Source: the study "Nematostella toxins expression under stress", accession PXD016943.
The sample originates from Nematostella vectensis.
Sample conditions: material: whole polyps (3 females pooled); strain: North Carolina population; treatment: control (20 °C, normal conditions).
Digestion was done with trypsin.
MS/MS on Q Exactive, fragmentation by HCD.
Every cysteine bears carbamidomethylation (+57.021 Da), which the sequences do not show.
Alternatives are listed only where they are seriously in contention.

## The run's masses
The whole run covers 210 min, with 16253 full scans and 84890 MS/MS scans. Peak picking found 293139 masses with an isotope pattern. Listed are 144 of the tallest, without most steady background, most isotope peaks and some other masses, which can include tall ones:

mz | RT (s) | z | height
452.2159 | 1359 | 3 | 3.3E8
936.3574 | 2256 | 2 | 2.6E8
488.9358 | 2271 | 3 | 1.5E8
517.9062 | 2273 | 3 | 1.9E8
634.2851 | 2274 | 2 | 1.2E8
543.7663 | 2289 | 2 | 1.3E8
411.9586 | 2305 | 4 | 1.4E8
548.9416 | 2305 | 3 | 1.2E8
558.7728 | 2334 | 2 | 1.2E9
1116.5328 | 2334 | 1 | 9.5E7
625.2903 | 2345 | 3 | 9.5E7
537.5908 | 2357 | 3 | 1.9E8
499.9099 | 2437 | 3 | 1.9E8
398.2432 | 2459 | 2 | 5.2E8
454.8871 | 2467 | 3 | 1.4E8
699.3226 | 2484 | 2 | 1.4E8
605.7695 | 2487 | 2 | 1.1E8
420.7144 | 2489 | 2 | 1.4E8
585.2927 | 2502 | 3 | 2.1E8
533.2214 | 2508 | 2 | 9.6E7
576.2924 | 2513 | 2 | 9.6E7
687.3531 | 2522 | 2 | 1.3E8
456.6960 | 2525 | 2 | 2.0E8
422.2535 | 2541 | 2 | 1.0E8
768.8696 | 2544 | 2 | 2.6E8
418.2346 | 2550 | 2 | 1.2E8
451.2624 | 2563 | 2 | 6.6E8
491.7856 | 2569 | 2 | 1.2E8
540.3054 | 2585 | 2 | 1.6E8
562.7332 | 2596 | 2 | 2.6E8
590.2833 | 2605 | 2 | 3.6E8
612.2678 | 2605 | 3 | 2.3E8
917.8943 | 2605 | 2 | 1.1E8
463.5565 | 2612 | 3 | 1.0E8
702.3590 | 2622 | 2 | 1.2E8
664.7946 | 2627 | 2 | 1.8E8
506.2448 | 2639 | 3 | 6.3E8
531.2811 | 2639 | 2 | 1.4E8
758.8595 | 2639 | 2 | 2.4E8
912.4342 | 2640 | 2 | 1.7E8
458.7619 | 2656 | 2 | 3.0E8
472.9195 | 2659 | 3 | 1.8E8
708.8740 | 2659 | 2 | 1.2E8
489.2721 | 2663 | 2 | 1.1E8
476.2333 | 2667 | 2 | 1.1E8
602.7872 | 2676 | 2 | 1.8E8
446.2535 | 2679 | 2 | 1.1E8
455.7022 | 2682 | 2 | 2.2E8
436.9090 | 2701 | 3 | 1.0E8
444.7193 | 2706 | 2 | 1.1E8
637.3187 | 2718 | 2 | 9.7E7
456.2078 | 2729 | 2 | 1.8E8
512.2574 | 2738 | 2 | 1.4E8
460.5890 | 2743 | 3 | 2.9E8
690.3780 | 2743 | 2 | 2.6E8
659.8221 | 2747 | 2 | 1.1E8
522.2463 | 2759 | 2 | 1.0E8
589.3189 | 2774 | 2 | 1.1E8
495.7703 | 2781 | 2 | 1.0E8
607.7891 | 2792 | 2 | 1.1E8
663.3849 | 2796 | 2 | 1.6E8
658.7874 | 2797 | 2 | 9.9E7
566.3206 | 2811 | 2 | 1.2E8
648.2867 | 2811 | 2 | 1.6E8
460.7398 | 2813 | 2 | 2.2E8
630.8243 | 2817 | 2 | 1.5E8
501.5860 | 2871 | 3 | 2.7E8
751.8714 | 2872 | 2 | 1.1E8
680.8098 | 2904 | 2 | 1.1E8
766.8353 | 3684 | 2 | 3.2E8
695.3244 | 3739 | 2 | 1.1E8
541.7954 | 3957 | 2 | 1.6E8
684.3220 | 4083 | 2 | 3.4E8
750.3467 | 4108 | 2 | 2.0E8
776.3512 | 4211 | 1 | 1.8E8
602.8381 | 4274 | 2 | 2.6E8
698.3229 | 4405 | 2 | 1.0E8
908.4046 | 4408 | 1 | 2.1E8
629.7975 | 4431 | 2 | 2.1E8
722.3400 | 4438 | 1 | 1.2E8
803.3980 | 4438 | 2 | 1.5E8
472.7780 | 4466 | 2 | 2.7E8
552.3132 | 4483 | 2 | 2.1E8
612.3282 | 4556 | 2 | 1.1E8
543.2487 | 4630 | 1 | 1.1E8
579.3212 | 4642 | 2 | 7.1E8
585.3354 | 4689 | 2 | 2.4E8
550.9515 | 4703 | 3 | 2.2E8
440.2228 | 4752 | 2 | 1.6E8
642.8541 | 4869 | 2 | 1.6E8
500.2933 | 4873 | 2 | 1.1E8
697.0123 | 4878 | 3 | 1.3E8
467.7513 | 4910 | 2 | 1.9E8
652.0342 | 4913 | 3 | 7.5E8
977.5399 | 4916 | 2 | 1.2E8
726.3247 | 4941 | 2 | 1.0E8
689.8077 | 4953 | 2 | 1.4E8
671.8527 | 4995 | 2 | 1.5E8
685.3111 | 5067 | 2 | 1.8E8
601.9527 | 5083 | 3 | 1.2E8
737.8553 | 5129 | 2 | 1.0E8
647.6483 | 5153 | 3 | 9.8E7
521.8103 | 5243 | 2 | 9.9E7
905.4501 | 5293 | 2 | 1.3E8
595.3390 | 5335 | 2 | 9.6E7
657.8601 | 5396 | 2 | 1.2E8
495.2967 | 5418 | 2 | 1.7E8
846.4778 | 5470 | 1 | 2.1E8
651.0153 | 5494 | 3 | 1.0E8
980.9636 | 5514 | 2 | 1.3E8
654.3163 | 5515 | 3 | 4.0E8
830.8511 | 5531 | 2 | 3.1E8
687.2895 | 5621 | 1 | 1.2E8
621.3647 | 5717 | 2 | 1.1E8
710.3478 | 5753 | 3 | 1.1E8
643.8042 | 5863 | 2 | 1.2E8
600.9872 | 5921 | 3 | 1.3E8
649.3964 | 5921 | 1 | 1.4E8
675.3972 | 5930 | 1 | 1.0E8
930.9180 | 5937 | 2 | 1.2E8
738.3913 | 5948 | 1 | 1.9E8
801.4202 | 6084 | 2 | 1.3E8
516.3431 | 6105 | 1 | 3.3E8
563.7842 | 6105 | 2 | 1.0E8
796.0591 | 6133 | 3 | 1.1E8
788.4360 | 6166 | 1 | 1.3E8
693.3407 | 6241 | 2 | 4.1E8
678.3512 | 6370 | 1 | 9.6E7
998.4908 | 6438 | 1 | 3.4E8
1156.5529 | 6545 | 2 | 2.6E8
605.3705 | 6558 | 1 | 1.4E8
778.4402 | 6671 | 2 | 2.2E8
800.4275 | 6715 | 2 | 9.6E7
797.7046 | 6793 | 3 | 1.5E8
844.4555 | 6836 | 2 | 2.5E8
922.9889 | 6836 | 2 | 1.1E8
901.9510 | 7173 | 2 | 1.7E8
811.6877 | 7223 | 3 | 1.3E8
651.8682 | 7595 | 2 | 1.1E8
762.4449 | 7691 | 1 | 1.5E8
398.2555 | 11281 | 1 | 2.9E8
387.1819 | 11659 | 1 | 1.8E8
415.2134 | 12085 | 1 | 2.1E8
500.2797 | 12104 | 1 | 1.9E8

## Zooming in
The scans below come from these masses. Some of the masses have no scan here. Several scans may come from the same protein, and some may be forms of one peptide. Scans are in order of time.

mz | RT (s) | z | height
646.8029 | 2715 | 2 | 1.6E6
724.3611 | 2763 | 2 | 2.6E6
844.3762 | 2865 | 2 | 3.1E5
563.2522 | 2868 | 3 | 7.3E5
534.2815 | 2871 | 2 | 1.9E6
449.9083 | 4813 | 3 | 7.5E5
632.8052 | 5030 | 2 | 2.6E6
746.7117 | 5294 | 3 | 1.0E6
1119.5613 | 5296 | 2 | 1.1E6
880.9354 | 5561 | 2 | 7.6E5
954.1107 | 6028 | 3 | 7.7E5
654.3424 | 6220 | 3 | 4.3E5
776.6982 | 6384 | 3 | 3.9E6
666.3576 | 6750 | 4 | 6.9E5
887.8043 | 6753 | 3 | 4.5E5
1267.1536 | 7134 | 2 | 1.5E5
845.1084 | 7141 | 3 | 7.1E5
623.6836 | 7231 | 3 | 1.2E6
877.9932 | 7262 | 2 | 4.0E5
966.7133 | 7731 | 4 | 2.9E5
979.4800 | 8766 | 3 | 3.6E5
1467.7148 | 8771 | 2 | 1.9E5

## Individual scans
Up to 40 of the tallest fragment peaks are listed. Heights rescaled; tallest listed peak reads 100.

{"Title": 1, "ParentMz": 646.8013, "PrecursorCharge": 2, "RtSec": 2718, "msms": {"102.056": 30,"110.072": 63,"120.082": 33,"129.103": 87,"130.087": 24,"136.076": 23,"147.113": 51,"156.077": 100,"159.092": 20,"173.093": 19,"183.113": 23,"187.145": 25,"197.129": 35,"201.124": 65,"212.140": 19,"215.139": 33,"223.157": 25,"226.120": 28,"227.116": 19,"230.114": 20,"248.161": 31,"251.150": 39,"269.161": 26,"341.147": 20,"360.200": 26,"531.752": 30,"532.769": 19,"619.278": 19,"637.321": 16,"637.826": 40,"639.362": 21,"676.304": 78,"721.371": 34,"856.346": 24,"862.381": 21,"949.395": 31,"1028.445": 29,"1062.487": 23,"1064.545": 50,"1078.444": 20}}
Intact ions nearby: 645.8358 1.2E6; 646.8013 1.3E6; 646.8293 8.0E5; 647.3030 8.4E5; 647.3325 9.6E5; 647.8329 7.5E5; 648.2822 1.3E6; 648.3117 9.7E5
Assignment: LTESWGSGDQGR - 0.99
Protein: Uncharacterized protein (NEMVEDRAFT_v1g171362, A7SJR5)
Ions assigned:
- imm E, 102.056
- imm W, 159.092
- a2+, 187.145
- b2-H2O+, 197.129
- b2+, 215.139
- y3+, 360.200
- y6+, 619.278
- y7+, 676.304
- y8+, 862.381
- y10+, 1078.444

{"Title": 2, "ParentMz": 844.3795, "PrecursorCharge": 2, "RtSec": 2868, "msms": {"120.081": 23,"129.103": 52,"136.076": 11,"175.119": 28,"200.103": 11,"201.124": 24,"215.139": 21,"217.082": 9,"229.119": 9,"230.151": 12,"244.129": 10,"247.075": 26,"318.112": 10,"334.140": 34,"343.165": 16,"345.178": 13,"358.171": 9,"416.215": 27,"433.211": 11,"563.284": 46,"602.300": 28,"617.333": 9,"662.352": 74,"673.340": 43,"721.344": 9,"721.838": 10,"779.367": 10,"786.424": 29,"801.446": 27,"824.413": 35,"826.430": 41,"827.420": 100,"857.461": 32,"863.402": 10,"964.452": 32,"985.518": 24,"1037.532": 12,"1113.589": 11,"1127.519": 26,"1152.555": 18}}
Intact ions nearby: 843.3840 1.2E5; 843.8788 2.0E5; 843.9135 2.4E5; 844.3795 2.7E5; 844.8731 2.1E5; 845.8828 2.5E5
Assignment: MDASMDNVGFSKEEK - 0.90
Protein: Uncharacterized protein (NEMVEDRAFT_v1g171362, A7SJR5)
Ions assigned:
- imm F, 120.081
- y1-H2O+, 129.103
- b2+, 247.075
- b3+, 318.112
- y13++, 721.344
- y7+, 824.413
- y9+, 1037.532
- y10+, 1152.555

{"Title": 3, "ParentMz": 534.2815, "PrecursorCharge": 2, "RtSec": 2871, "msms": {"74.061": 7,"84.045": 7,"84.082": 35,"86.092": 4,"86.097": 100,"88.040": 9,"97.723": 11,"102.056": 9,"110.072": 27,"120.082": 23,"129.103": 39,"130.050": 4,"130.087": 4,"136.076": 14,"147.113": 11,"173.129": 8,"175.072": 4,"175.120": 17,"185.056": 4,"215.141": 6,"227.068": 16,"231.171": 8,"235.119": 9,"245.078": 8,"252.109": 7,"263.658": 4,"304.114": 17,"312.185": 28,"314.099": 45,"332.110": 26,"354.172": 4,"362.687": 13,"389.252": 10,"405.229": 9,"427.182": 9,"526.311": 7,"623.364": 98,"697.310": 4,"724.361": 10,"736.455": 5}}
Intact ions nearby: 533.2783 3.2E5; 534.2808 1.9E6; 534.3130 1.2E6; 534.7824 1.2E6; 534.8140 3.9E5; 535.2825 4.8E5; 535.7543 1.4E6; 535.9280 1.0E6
Assignment: [+42.0106]-SDSLPHTIR - 0.99
Protein: pyridoxal 5'-phosphate synthase (glutamine hydrolyzing) (NEMVEDRAFT_v1g194582, A7SXL5)
Ions assigned:
- imm T, 74.061
- imm L/I, 86.097
- imm D, 88.040
- a1+, 102.056
- imm H, 110.072
- b1+, 130.050
- y1+, 175.120
- internal TI, 215.141
- b2-H2O+, 227.068
- internal PH, 235.119
- b2+, 245.078
- y4++, 263.658
- a3+, 304.114
- y5++, 312.185
- b3-H2O+, 314.099
- b3+, 332.110
- y3+, 389.252
- b4-H2O+, 427.182
- y4+, 526.311
- y5+, 623.364
- y6+, 736.455

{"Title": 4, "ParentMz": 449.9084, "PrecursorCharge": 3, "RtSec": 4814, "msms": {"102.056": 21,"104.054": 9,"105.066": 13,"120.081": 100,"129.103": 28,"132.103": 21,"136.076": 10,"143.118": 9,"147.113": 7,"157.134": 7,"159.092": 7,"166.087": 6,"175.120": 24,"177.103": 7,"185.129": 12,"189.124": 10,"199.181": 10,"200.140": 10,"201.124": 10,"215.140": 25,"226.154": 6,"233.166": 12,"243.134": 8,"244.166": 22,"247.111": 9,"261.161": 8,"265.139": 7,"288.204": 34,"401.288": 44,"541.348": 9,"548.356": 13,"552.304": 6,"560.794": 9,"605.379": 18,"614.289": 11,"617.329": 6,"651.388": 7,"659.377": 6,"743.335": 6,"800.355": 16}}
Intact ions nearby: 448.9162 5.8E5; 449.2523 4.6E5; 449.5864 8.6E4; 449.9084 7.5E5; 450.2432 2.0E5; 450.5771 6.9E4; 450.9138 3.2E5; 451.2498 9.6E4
Assignment: NLRDDEGFLIR - 0.99
Protein: Uncharacterized protein (NEMVEDRAFT_v1g171362, A7SJR5)
Ions assigned:
- imm E, 102.056
- imm F, 120.081
- y1+, 175.120
- a2+, 200.140
- internal FL-CO, 233.166
- internal FL, 261.161
- y2+, 288.204
- y3+, 401.288
- y4+, 548.356
- y9++, 560.794
- y5+, 605.379
- b5+, 614.289
- y10++, 617.329
- b6+, 743.335
- b7+, 800.355

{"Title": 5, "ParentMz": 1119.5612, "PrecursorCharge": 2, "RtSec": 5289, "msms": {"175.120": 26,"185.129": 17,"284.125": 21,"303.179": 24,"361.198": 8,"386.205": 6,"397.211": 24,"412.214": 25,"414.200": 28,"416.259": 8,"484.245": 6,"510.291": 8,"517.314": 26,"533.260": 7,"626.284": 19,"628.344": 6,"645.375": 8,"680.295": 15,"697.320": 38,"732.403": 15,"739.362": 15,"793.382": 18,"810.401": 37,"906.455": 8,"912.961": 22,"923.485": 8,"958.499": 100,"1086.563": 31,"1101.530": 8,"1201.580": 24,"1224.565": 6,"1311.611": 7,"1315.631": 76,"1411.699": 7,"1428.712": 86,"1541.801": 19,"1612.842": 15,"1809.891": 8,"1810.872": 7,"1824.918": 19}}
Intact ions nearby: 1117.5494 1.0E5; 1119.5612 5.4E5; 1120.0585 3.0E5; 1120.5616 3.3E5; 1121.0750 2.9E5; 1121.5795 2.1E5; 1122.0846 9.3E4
Assignment: LANDPDAIINDQPESQTLQR - 0.99
Protein: Uncharacterized protein (NEMVEDRAFT_v1g171362, A7SJR5)
Ions assigned:
- y1+, 175.120
- b2+, 185.129
- internal PDA, 284.125
- y2+, 303.179
- a4+, 386.205
- internal PDAI, 397.211
- b4+, 414.200
- y3+, 416.259
- internal PDAII, 510.291
- y4+, 517.314
- b6+, 626.284
- y5-NH3+, 628.344
- y5+, 645.375
- b7-NH3+, 680.295
- b7+, 697.320
- y6+, 732.403
- b8-NH3+, 793.382
- b8+, 810.401
- b9-NH3+, 906.455
- y16++, 912.961
- b9+, 923.485
- y8+, 958.499
- y9+, 1086.563
- y10+, 1201.580
- y11+, 1315.631
- y12-NH3+, 1411.699
- y12+, 1428.712
- y13+, 1541.801
- y14+, 1612.842
- y16+, 1824.918

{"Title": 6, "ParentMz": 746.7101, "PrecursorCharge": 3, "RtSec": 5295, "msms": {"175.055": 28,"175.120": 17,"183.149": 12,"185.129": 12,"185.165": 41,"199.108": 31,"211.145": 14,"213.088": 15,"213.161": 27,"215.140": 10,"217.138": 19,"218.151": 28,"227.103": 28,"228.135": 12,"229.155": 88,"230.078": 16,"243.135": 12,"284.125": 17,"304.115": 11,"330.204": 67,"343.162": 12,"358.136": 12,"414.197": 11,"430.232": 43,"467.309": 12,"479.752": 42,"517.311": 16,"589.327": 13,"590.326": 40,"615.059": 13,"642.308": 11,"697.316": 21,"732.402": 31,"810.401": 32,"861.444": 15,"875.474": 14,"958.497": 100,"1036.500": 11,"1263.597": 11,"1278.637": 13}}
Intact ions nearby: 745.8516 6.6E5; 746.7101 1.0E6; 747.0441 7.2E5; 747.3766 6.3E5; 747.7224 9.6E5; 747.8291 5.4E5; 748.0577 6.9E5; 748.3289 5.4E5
Same neutral mass as scan 5, in a different charge state and at about the same time. Recurring here: that scan's b2+, b4+, b7+, b8+, y1+, y4+, y6+ and y8+.
Assignment: LANDPDAIINDQPESQTLQR - 0.90
Protein: Uncharacterized protein (NEMVEDRAFT_v1g171362, A7SJR5)
Ions assigned:
- y1+, 175.120
- b2+, 185.129
- internal PDA, 284.125
- internal IND, 343.162
- internal NDQ, 358.136
- b4+, 414.197
- internal SQTL, 430.232
- y8++, 479.752
- y4+, 517.311
- b7+, 697.316
- y6+, 732.402
- b8+, 810.401
- y7+, 861.444
- y8+, 958.497
- b12-NH3+, 1263.597

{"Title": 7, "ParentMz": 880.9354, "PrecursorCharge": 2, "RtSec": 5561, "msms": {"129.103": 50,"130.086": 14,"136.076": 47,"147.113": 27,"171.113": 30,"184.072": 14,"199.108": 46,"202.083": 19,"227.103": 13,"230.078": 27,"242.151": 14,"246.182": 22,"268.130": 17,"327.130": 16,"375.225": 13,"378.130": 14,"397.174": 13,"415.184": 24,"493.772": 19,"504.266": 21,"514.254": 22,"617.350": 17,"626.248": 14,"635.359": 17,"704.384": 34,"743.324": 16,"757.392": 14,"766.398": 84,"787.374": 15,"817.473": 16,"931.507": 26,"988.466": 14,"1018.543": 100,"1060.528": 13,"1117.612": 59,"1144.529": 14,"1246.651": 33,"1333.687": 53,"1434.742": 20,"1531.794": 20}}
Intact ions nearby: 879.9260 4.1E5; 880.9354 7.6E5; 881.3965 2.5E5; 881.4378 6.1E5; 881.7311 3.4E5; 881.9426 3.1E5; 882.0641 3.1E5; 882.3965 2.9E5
Assignment: NDPTSEVSNLSLEEVK - 0.99
Protein: pyridoxal 5'-phosphate synthase (glutamine hydrolyzing) (NEMVEDRAFT_v1g194582, A7SXL5)
Ions assigned:
- y1-H2O+, 129.103
- y1-NH3+, 130.086
- y1+, 147.113
- internal PT-CO, 171.113
- internal PT, 199.108
- a2+, 202.083
- b2+, 230.078
- y2+, 246.182
- b3+, 327.130
- y3+, 375.225
- internal PTSE, 415.184
- y4+, 504.266
- internal PTSEV, 514.254
- y5+, 617.350
- b6-H2O+, 626.248
- y6+, 704.384
- b7+, 743.324
- y14-H2O++, 757.392
- y14++, 766.398
- y7+, 817.473
- y8+, 931.507
- y9+, 1018.543
- y10+, 1117.612
- b11+, 1144.529
- y11+, 1246.651
- y12+, 1333.687
- y13+, 1434.742
- y14+, 1531.794

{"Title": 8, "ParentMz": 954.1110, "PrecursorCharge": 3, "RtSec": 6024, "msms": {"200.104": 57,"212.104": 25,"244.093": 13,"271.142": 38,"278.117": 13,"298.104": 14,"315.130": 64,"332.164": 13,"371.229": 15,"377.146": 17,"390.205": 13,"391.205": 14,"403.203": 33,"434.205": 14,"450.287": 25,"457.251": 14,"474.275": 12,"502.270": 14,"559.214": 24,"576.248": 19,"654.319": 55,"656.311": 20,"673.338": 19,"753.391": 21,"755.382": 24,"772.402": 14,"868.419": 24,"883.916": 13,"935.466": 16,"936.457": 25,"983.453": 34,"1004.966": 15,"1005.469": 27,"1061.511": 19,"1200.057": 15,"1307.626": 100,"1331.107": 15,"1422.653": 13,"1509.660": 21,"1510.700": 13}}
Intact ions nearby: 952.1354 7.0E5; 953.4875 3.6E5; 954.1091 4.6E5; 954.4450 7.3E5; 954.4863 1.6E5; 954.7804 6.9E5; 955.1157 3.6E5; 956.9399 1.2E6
Assignment: AQDFNYLNQGSLSDPNLDDTSDFKR - 0.99
Protein: Uncharacterized protein (NEMVEDRAFT_v1g171362, A7SJR5)
Ions assigned:
- b2+, 200.104
- internal PN, 212.104
- internal QD, 244.093
- b3-NH3+, 298.104
- b3+, 315.130
- internal DFN, 377.146
- y3+, 450.287
- b5-NH3+, 559.214
- b5+, 576.248
- y11++, 654.319
- y6+, 753.391
- y7+, 868.419
- y16++, 883.916
- y8+, 983.453
- y18++, 1004.966
- y18++ M+1, 1005.469
- y19++, 1061.511
- y21++, 1200.057
- y11+, 1307.626
- y23++, 1331.107
- y12+, 1422.653

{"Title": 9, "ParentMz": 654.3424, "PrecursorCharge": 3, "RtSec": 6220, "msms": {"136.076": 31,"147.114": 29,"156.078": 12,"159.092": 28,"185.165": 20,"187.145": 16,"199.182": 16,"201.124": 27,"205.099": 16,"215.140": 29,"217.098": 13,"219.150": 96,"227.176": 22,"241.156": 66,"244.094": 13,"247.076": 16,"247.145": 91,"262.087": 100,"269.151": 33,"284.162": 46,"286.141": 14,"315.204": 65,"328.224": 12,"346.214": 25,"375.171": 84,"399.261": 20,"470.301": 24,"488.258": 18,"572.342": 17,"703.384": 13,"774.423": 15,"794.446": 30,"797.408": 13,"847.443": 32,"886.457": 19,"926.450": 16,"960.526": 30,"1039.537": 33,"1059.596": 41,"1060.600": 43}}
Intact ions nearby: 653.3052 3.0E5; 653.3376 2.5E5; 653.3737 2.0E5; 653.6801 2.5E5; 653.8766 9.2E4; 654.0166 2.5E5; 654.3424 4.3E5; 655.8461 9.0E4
Assignment: KLAELSEDLGEAMSGIPAK picked at isotope +2 - 0.90
Protein: pyridoxal 5'-phosphate synthase (glutamine hydrolyzing) (NEMVEDRAFT_v1g194582, A7SXL5)
Ions assigned:
- y1+, 147.114
- y2-NH3+, 201.124
- y3+, 315.204
- y6+, 572.342
- y7+, 703.384
- y8+, 774.423
- b8+, 886.457
- b10-NH3+, 1039.537

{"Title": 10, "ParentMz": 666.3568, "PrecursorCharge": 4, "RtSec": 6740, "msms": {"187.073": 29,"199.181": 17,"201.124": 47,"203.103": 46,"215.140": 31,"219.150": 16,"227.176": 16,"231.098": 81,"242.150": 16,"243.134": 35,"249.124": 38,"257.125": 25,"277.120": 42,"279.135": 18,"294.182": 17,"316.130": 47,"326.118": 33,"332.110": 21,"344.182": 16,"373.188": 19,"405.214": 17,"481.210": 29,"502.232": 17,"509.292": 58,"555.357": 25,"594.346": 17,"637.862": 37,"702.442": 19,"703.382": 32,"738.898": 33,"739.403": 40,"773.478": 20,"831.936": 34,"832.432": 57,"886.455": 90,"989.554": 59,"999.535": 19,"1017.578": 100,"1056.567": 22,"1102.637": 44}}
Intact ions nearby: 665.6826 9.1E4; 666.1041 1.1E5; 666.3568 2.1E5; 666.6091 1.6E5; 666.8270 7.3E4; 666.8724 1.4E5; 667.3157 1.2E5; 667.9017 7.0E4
Assignment: KLAELSEDLGEAMSGIPAKDAIQFK picked at isotope +1 - 0.90
Protein: pyridoxal 5'-phosphate synthase (glutamine hydrolyzing) (NEMVEDRAFT_v1g194582, A7SXL5)
Ions assigned:
- y2+, 294.182
- internal SED, 332.110
- y3-NH3+, 405.214
- y9++, 509.292
- b5+, 555.357
- y11++, 594.346
- y12++, 637.862
- y13++, 703.382
- y14++, 738.898
- y14++ M+1, 739.403
- y16++, 831.936
- y16++ M+1, 832.432
- b8+, 886.455
- b9+, 999.535
- y9+, 1017.578
- b10+, 1056.567

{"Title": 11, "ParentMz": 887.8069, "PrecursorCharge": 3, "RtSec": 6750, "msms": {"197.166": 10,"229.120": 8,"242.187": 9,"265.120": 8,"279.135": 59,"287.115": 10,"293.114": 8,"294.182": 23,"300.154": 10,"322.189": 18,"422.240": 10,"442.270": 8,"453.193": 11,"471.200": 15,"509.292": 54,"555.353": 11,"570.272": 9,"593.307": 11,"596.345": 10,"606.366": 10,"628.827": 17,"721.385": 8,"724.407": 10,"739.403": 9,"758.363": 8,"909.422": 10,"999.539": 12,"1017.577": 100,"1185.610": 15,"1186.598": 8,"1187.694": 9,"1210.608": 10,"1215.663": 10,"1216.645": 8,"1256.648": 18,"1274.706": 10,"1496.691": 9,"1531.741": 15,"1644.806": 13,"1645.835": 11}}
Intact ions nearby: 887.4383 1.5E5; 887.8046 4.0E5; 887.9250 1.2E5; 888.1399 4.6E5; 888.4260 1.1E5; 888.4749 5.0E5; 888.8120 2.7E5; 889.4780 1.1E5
Assignment: KLAELSEDLGEAMSGIPAKDAIQFK - 0.99
Protein: pyridoxal 5'-phosphate synthase (glutamine hydrolyzing) (NEMVEDRAFT_v1g194582, A7SXL5)
Ions assigned:
- internal DL, 229.120
- b2+, 242.187
- y2+, 294.182
- internal LGE, 300.154
- y3+, 422.240
- b4+, 442.270
- y9++, 509.292
- b5+, 555.353
- b11++, 593.307
- internal PAKDAI, 596.345
- y5+, 606.366
- b12++, 628.827
- y6+, 721.385
- b9+, 999.539
- y9+, 1017.577
- b11+, 1185.610
- y11+, 1187.694
- y23++, 1210.608
- b12+, 1256.648
- y12+, 1274.706
- b15+, 1531.741
- b16+, 1644.806
- y16-NH3+, 1645.835

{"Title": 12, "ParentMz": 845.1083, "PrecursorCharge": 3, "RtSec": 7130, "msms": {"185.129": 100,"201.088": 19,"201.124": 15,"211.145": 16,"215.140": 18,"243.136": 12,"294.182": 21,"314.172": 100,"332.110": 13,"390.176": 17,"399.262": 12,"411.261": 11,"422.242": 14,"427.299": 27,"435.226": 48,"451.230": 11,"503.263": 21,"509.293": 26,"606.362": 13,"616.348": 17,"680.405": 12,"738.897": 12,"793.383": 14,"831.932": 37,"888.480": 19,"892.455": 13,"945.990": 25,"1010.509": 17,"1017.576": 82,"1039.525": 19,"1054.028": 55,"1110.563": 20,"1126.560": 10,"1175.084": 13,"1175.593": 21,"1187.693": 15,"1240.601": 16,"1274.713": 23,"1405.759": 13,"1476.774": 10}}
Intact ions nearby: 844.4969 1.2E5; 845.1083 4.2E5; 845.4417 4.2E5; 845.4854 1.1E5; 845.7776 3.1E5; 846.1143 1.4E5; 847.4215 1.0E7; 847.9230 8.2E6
Compared with scan 11, this peptide measures about 128.10 Da lighter. Recurring here: that scan's y2+, y3+, y5+, y9+, y9++, y11+ and y12+. Shifted by that mass: scan 11's b4+ to 314.172 (b3+ here).
Assignment: LAELSEDLGEAMSGIPAKDAIQFK - 0.99
Protein: pyridoxal 5'-phosphate synthase (glutamine hydrolyzing) (NEMVEDRAFT_v1g194582, A7SXL5)
Ions assigned:
- b2+, 185.129
- internal AE, 201.088
- internal LS, 201.124
- internal IP, 211.145
- internal EL-CO, 215.140
- internal EL, 243.136
- y2+, 294.182
- b3+, 314.172
- internal SED, 332.110
- y3+, 422.242
- y9++, 509.293
- y5+, 606.362
- y14++, 738.897
- y16++, 831.932
- y17++, 888.480
- y18++, 945.990
- y19++, 1010.509
- y9+, 1017.576
- y20++, 1054.028
- y21++, 1110.563
- y22++, 1175.084
- y22++ M+1, 1175.593
- y11+, 1187.693
- y12+, 1274.713
- y13+, 1405.759

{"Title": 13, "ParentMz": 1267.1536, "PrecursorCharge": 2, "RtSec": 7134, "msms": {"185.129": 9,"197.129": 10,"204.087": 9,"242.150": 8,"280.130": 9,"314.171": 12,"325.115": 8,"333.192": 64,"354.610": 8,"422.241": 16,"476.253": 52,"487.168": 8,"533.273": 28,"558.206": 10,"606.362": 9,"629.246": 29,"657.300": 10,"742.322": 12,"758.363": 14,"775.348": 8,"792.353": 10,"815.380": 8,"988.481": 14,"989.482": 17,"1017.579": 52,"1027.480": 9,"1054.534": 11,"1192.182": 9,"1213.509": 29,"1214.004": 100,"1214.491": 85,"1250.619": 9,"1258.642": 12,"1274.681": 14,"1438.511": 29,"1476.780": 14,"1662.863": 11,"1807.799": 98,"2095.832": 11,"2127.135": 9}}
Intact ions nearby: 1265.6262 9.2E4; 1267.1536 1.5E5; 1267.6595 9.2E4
Same neutral mass as scan 12, at another charge and at about the same time. The peaks in common include that scan's b2+, b3+, y3+, y5+ and y9+.
Assignment: LAELSEDLGEAMSGIPAKDAIQFK - 0.90
Protein: pyridoxal 5'-phosphate synthase (glutamine hydrolyzing) (NEMVEDRAFT_v1g194582, A7SXL5)
Ions assigned:
- b2+, 185.129
- b3+, 314.171
- y3+, 422.241
- y5+, 606.362
- b7+, 758.363
- y9+, 1017.579
- prec-NH3++, 1258.642
- y14+, 1476.780
- y16+, 1662.863

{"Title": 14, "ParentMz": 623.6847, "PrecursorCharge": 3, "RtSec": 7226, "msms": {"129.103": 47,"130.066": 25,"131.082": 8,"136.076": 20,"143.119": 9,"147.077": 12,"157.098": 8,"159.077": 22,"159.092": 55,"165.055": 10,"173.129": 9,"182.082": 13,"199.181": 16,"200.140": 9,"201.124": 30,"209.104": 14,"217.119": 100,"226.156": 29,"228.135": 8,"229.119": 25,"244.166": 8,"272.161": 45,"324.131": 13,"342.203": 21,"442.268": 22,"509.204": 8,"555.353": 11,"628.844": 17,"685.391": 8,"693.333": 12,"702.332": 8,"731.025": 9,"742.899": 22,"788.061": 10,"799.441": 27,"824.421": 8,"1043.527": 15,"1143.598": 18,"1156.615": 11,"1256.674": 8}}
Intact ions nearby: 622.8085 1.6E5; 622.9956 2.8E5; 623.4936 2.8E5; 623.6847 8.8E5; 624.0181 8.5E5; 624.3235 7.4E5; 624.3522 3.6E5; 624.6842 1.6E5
Assignment: TGILDILDEESKLPKPT - 0.99
Protein: Uncharacterized protein (NEMVEDRAFT_v1g171362, A7SJR5)
Ions assigned:
- a2+, 131.082
- b2+, 159.077
- internal LD-CO, 201.124
- y2+, 217.119
- internal PK, 226.156
- internal LD, 229.119
- a3+, 244.166
- b3+, 272.161
- internal ILD, 342.203
- y4+, 442.268
- y5+, 555.353
- y11++, 628.844
- y12++, 685.391
- y13++, 742.899
- y14++, 799.441
- y10+, 1143.598
- y11+, 1256.674

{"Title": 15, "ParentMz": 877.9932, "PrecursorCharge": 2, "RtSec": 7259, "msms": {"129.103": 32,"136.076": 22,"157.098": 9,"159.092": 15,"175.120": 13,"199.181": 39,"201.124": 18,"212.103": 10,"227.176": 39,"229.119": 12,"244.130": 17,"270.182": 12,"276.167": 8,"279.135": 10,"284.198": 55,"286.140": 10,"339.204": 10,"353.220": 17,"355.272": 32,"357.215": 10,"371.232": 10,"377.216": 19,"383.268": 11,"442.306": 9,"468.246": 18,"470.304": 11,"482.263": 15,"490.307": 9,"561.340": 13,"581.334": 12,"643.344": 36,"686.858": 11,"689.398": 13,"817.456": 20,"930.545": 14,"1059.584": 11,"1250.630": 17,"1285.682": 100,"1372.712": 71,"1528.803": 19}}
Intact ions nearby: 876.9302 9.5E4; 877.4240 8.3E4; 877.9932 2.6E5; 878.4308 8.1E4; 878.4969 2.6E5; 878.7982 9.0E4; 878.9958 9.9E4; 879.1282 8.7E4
Assignment: LLGVSPEELQQALTTR - 0.99
Protein: Uncharacterized protein (NEMVEDRAFT_v1g171362, A7SJR5)
Ions assigned:
- internal GV-CO, 129.103
- internal GV, 157.098
- y1+, 175.120
- a2+, 199.181
- b2+, 227.176
- internal GVS, 244.130
- internal LGV, 270.182
- y2+, 276.167
- b3+, 284.198
- a4+, 355.272
- internal LGVS, 357.215
- y3+, 377.216
- b4+, 383.268
- a5+, 442.306
- b5+, 470.304
- y5+, 561.340
- y11++, 643.344
- y12++, 686.858
- y6+, 689.398
- y7+, 817.456
- y8+, 930.545
- y9+, 1059.584
- y11+, 1285.682
- y12+, 1372.712
- y14+, 1528.803

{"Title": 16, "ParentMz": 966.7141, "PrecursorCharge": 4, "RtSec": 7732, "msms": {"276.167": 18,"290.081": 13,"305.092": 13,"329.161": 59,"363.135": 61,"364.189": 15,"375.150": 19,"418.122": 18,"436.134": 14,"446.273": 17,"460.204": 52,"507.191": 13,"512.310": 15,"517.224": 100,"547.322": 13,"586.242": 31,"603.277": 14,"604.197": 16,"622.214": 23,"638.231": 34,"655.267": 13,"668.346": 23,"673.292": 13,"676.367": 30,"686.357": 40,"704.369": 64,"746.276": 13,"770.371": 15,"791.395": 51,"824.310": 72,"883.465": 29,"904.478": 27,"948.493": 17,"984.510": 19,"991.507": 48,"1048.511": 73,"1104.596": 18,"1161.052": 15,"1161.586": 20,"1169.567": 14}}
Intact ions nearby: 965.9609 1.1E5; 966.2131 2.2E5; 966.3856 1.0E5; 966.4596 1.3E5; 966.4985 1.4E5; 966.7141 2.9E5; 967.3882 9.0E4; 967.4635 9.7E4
Assignment: QMEFHPGKDPLLLVSGEDDLDMCELSLDETGLTR picked at isotope +3 - 0.60
Protein: Uncharacterized protein (NEMVEDRAFT_v1g171362, A7SJR5), if the peptide is right
Ions assigned:
- y2+, 276.167
- y4+, 446.273
- y5+, 547.322
- b5-H2O+, 655.267
- y6+, 676.367
- y7+, 791.395
- y8+, 904.478
- y9+, 991.507
- y10+, 1104.596

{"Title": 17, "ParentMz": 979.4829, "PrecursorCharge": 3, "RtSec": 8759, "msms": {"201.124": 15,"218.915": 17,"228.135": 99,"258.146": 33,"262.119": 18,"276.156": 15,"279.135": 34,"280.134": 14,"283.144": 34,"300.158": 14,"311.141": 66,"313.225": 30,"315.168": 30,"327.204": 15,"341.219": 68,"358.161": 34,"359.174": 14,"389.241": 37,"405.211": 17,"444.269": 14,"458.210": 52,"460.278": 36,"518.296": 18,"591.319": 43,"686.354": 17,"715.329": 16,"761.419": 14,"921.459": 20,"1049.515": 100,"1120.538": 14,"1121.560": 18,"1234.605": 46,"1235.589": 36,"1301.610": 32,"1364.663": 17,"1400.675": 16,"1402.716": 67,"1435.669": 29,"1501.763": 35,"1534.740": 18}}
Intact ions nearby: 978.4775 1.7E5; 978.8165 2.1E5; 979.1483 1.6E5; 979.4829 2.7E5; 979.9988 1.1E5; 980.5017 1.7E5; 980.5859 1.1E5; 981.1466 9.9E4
Assignment: GGIIMDVTNAEEAVVAEN[+0.9840]AGACAVMALEK picked at isotope +2 - 0.60; else GGIIMDVTNAEEAVVAENAGACAVMALEK picked at isotope +3 - 0.30
Protein: pyridoxal 5'-phosphate synthase (glutamine hydrolyzing) (NEMVEDRAFT_v1g194582, A7SXL5)
Ions assigned for the leading candidate:
- internal VT, 201.124
- b3+, 228.135
- y2-H2O+, 258.146
- y2+, 276.156
- internal EAV, 300.158
- a4+, 313.225
- internal VTN, 315.168
- b4+, 341.219
- y3+, 389.241
- y4+, 460.278
- y5+, 591.319
- b7+, 686.354
- y7+, 761.419
- y8+, 921.459
- y10+, 1049.515
- y12+, 1235.589
- b13+, 1301.610
- b14+, 1400.675
- y14+, 1435.669
- y15+, 1534.740

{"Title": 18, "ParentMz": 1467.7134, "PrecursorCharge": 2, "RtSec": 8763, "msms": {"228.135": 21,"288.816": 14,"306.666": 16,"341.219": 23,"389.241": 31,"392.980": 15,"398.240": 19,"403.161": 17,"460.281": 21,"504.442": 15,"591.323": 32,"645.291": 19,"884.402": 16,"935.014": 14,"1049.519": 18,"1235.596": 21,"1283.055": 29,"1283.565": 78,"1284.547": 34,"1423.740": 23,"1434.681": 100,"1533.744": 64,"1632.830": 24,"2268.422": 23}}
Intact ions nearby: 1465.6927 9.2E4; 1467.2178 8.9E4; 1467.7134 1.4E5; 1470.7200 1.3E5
Assignment: GGIIMDVTNAEEAVVAENAGACAVMALEK picked at isotope +1 - 0.55; else GGIIMDVTN[+0.9840]AEEAVVAENAGACAVMALEK - 0.35
Protein: pyridoxal 5'-phosphate synthase (glutamine hydrolyzing) (NEMVEDRAFT_v1g194582, A7SXL5)
Ions assigned for the leading candidate:
- b3+, 228.135
- b4+, 341.219
- y3+, 389.241
- y4+, 460.281
- y5+, 591.323
- y10+, 1049.519
- y14+, 1434.681
- y15+, 1533.744
- y16+, 1632.830

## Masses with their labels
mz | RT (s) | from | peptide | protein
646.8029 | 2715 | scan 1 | LTESWGSGDQGR | Uncharacterized protein (A7SJR5)
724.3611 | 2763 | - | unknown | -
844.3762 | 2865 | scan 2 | MDASMDNVGFSKEEK | Uncharacterized protein (A7SJR5)
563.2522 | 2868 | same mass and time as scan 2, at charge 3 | MDASMDNVGFSKEEK | Uncharacterized protein (A7SJR5)
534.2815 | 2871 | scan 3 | [+42.0106]-SDSLPHTIR | pyridoxal 5'-phosphate synthase (glutamine hydrolyzing) (A7SXL5)
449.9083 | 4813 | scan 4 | NLRDDEGFLIR | Uncharacterized protein (A7SJR5)
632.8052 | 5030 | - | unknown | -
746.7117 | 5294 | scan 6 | LANDPDAIINDQPESQTLQR | Uncharacterized protein (A7SJR5)
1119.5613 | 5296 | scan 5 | LANDPDAIINDQPESQTLQR | Uncharacterized protein (A7SJR5)
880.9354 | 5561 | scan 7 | NDPTSEVSNLSLEEVK | pyridoxal 5'-phosphate synthase (glutamine hydrolyzing) (A7SXL5)
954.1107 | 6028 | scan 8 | AQDFNYLNQGSLSDPNLDDTSDFKR | Uncharacterized protein (A7SJR5)
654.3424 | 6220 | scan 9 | KLAELSEDLGEAMSGIPAK picked at isotope +2 | pyridoxal 5'-phosphate synthase (glutamine hydrolyzing) (A7SXL5)
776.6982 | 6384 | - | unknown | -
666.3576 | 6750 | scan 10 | KLAELSEDLGEAMSGIPAKDAIQFK picked at isotope +1 | pyridoxal 5'-phosphate synthase (glutamine hydrolyzing) (A7SXL5)
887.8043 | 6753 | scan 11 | KLAELSEDLGEAMSGIPAKDAIQFK | pyridoxal 5'-phosphate synthase (glutamine hydrolyzing) (A7SXL5)
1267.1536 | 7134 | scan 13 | LAELSEDLGEAMSGIPAKDAIQFK | pyridoxal 5'-phosphate synthase (glutamine hydrolyzing) (A7SXL5)
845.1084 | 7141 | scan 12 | LAELSEDLGEAMSGIPAKDAIQFK | pyridoxal 5'-phosphate synthase (glutamine hydrolyzing) (A7SXL5)
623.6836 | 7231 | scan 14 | TGILDILDEESKLPKPT | Uncharacterized protein (A7SJR5)
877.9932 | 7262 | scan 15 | LLGVSPEELQQALTTR | Uncharacterized protein (A7SJR5)
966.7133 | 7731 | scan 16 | QMEFHPGKDPLLLVSGEDDLDMCELSLDETGLTR picked at isotope +3 (uncertain) | Uncharacterized protein (A7SJR5), if the peptide is right
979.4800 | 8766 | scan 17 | GGIIMDVTNAEEAVVAEN[+0.9840]AGACAVMALEK picked at isotope +2 (uncertain) | pyridoxal 5'-phosphate synthase (glutamine hydrolyzing) (A7SXL5)
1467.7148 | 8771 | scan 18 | GGIIMDVTNAEEAVVAENAGACAVMALEK picked at isotope +1 (uncertain) | pyridoxal 5'-phosphate synthase (glutamine hydrolyzing) (A7SXL5)

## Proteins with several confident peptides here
- Scans 1, 2, 4, 5, 6, 8, 14 and 15: 7 peptides of Uncharacterized protein (NEMVEDRAFT_v1g171362, A7SJR5). These scans cover residues 168-179, 270-309, 353-368, 493-509, 540-550 and 996-1015 of its 1227 residues. Scan 16 may belong here too.
- Scans 3, 7, 9, 10, 11, 12, 13, 17 and 18: 6 peptides of pyridoxal 5'-phosphate synthase (glutamine hydrolyzing) (NEMVEDRAFT_v1g194582, A7SXL5). These scans cover residues 2-26, 54-82 and 298-322 of its 322 residues.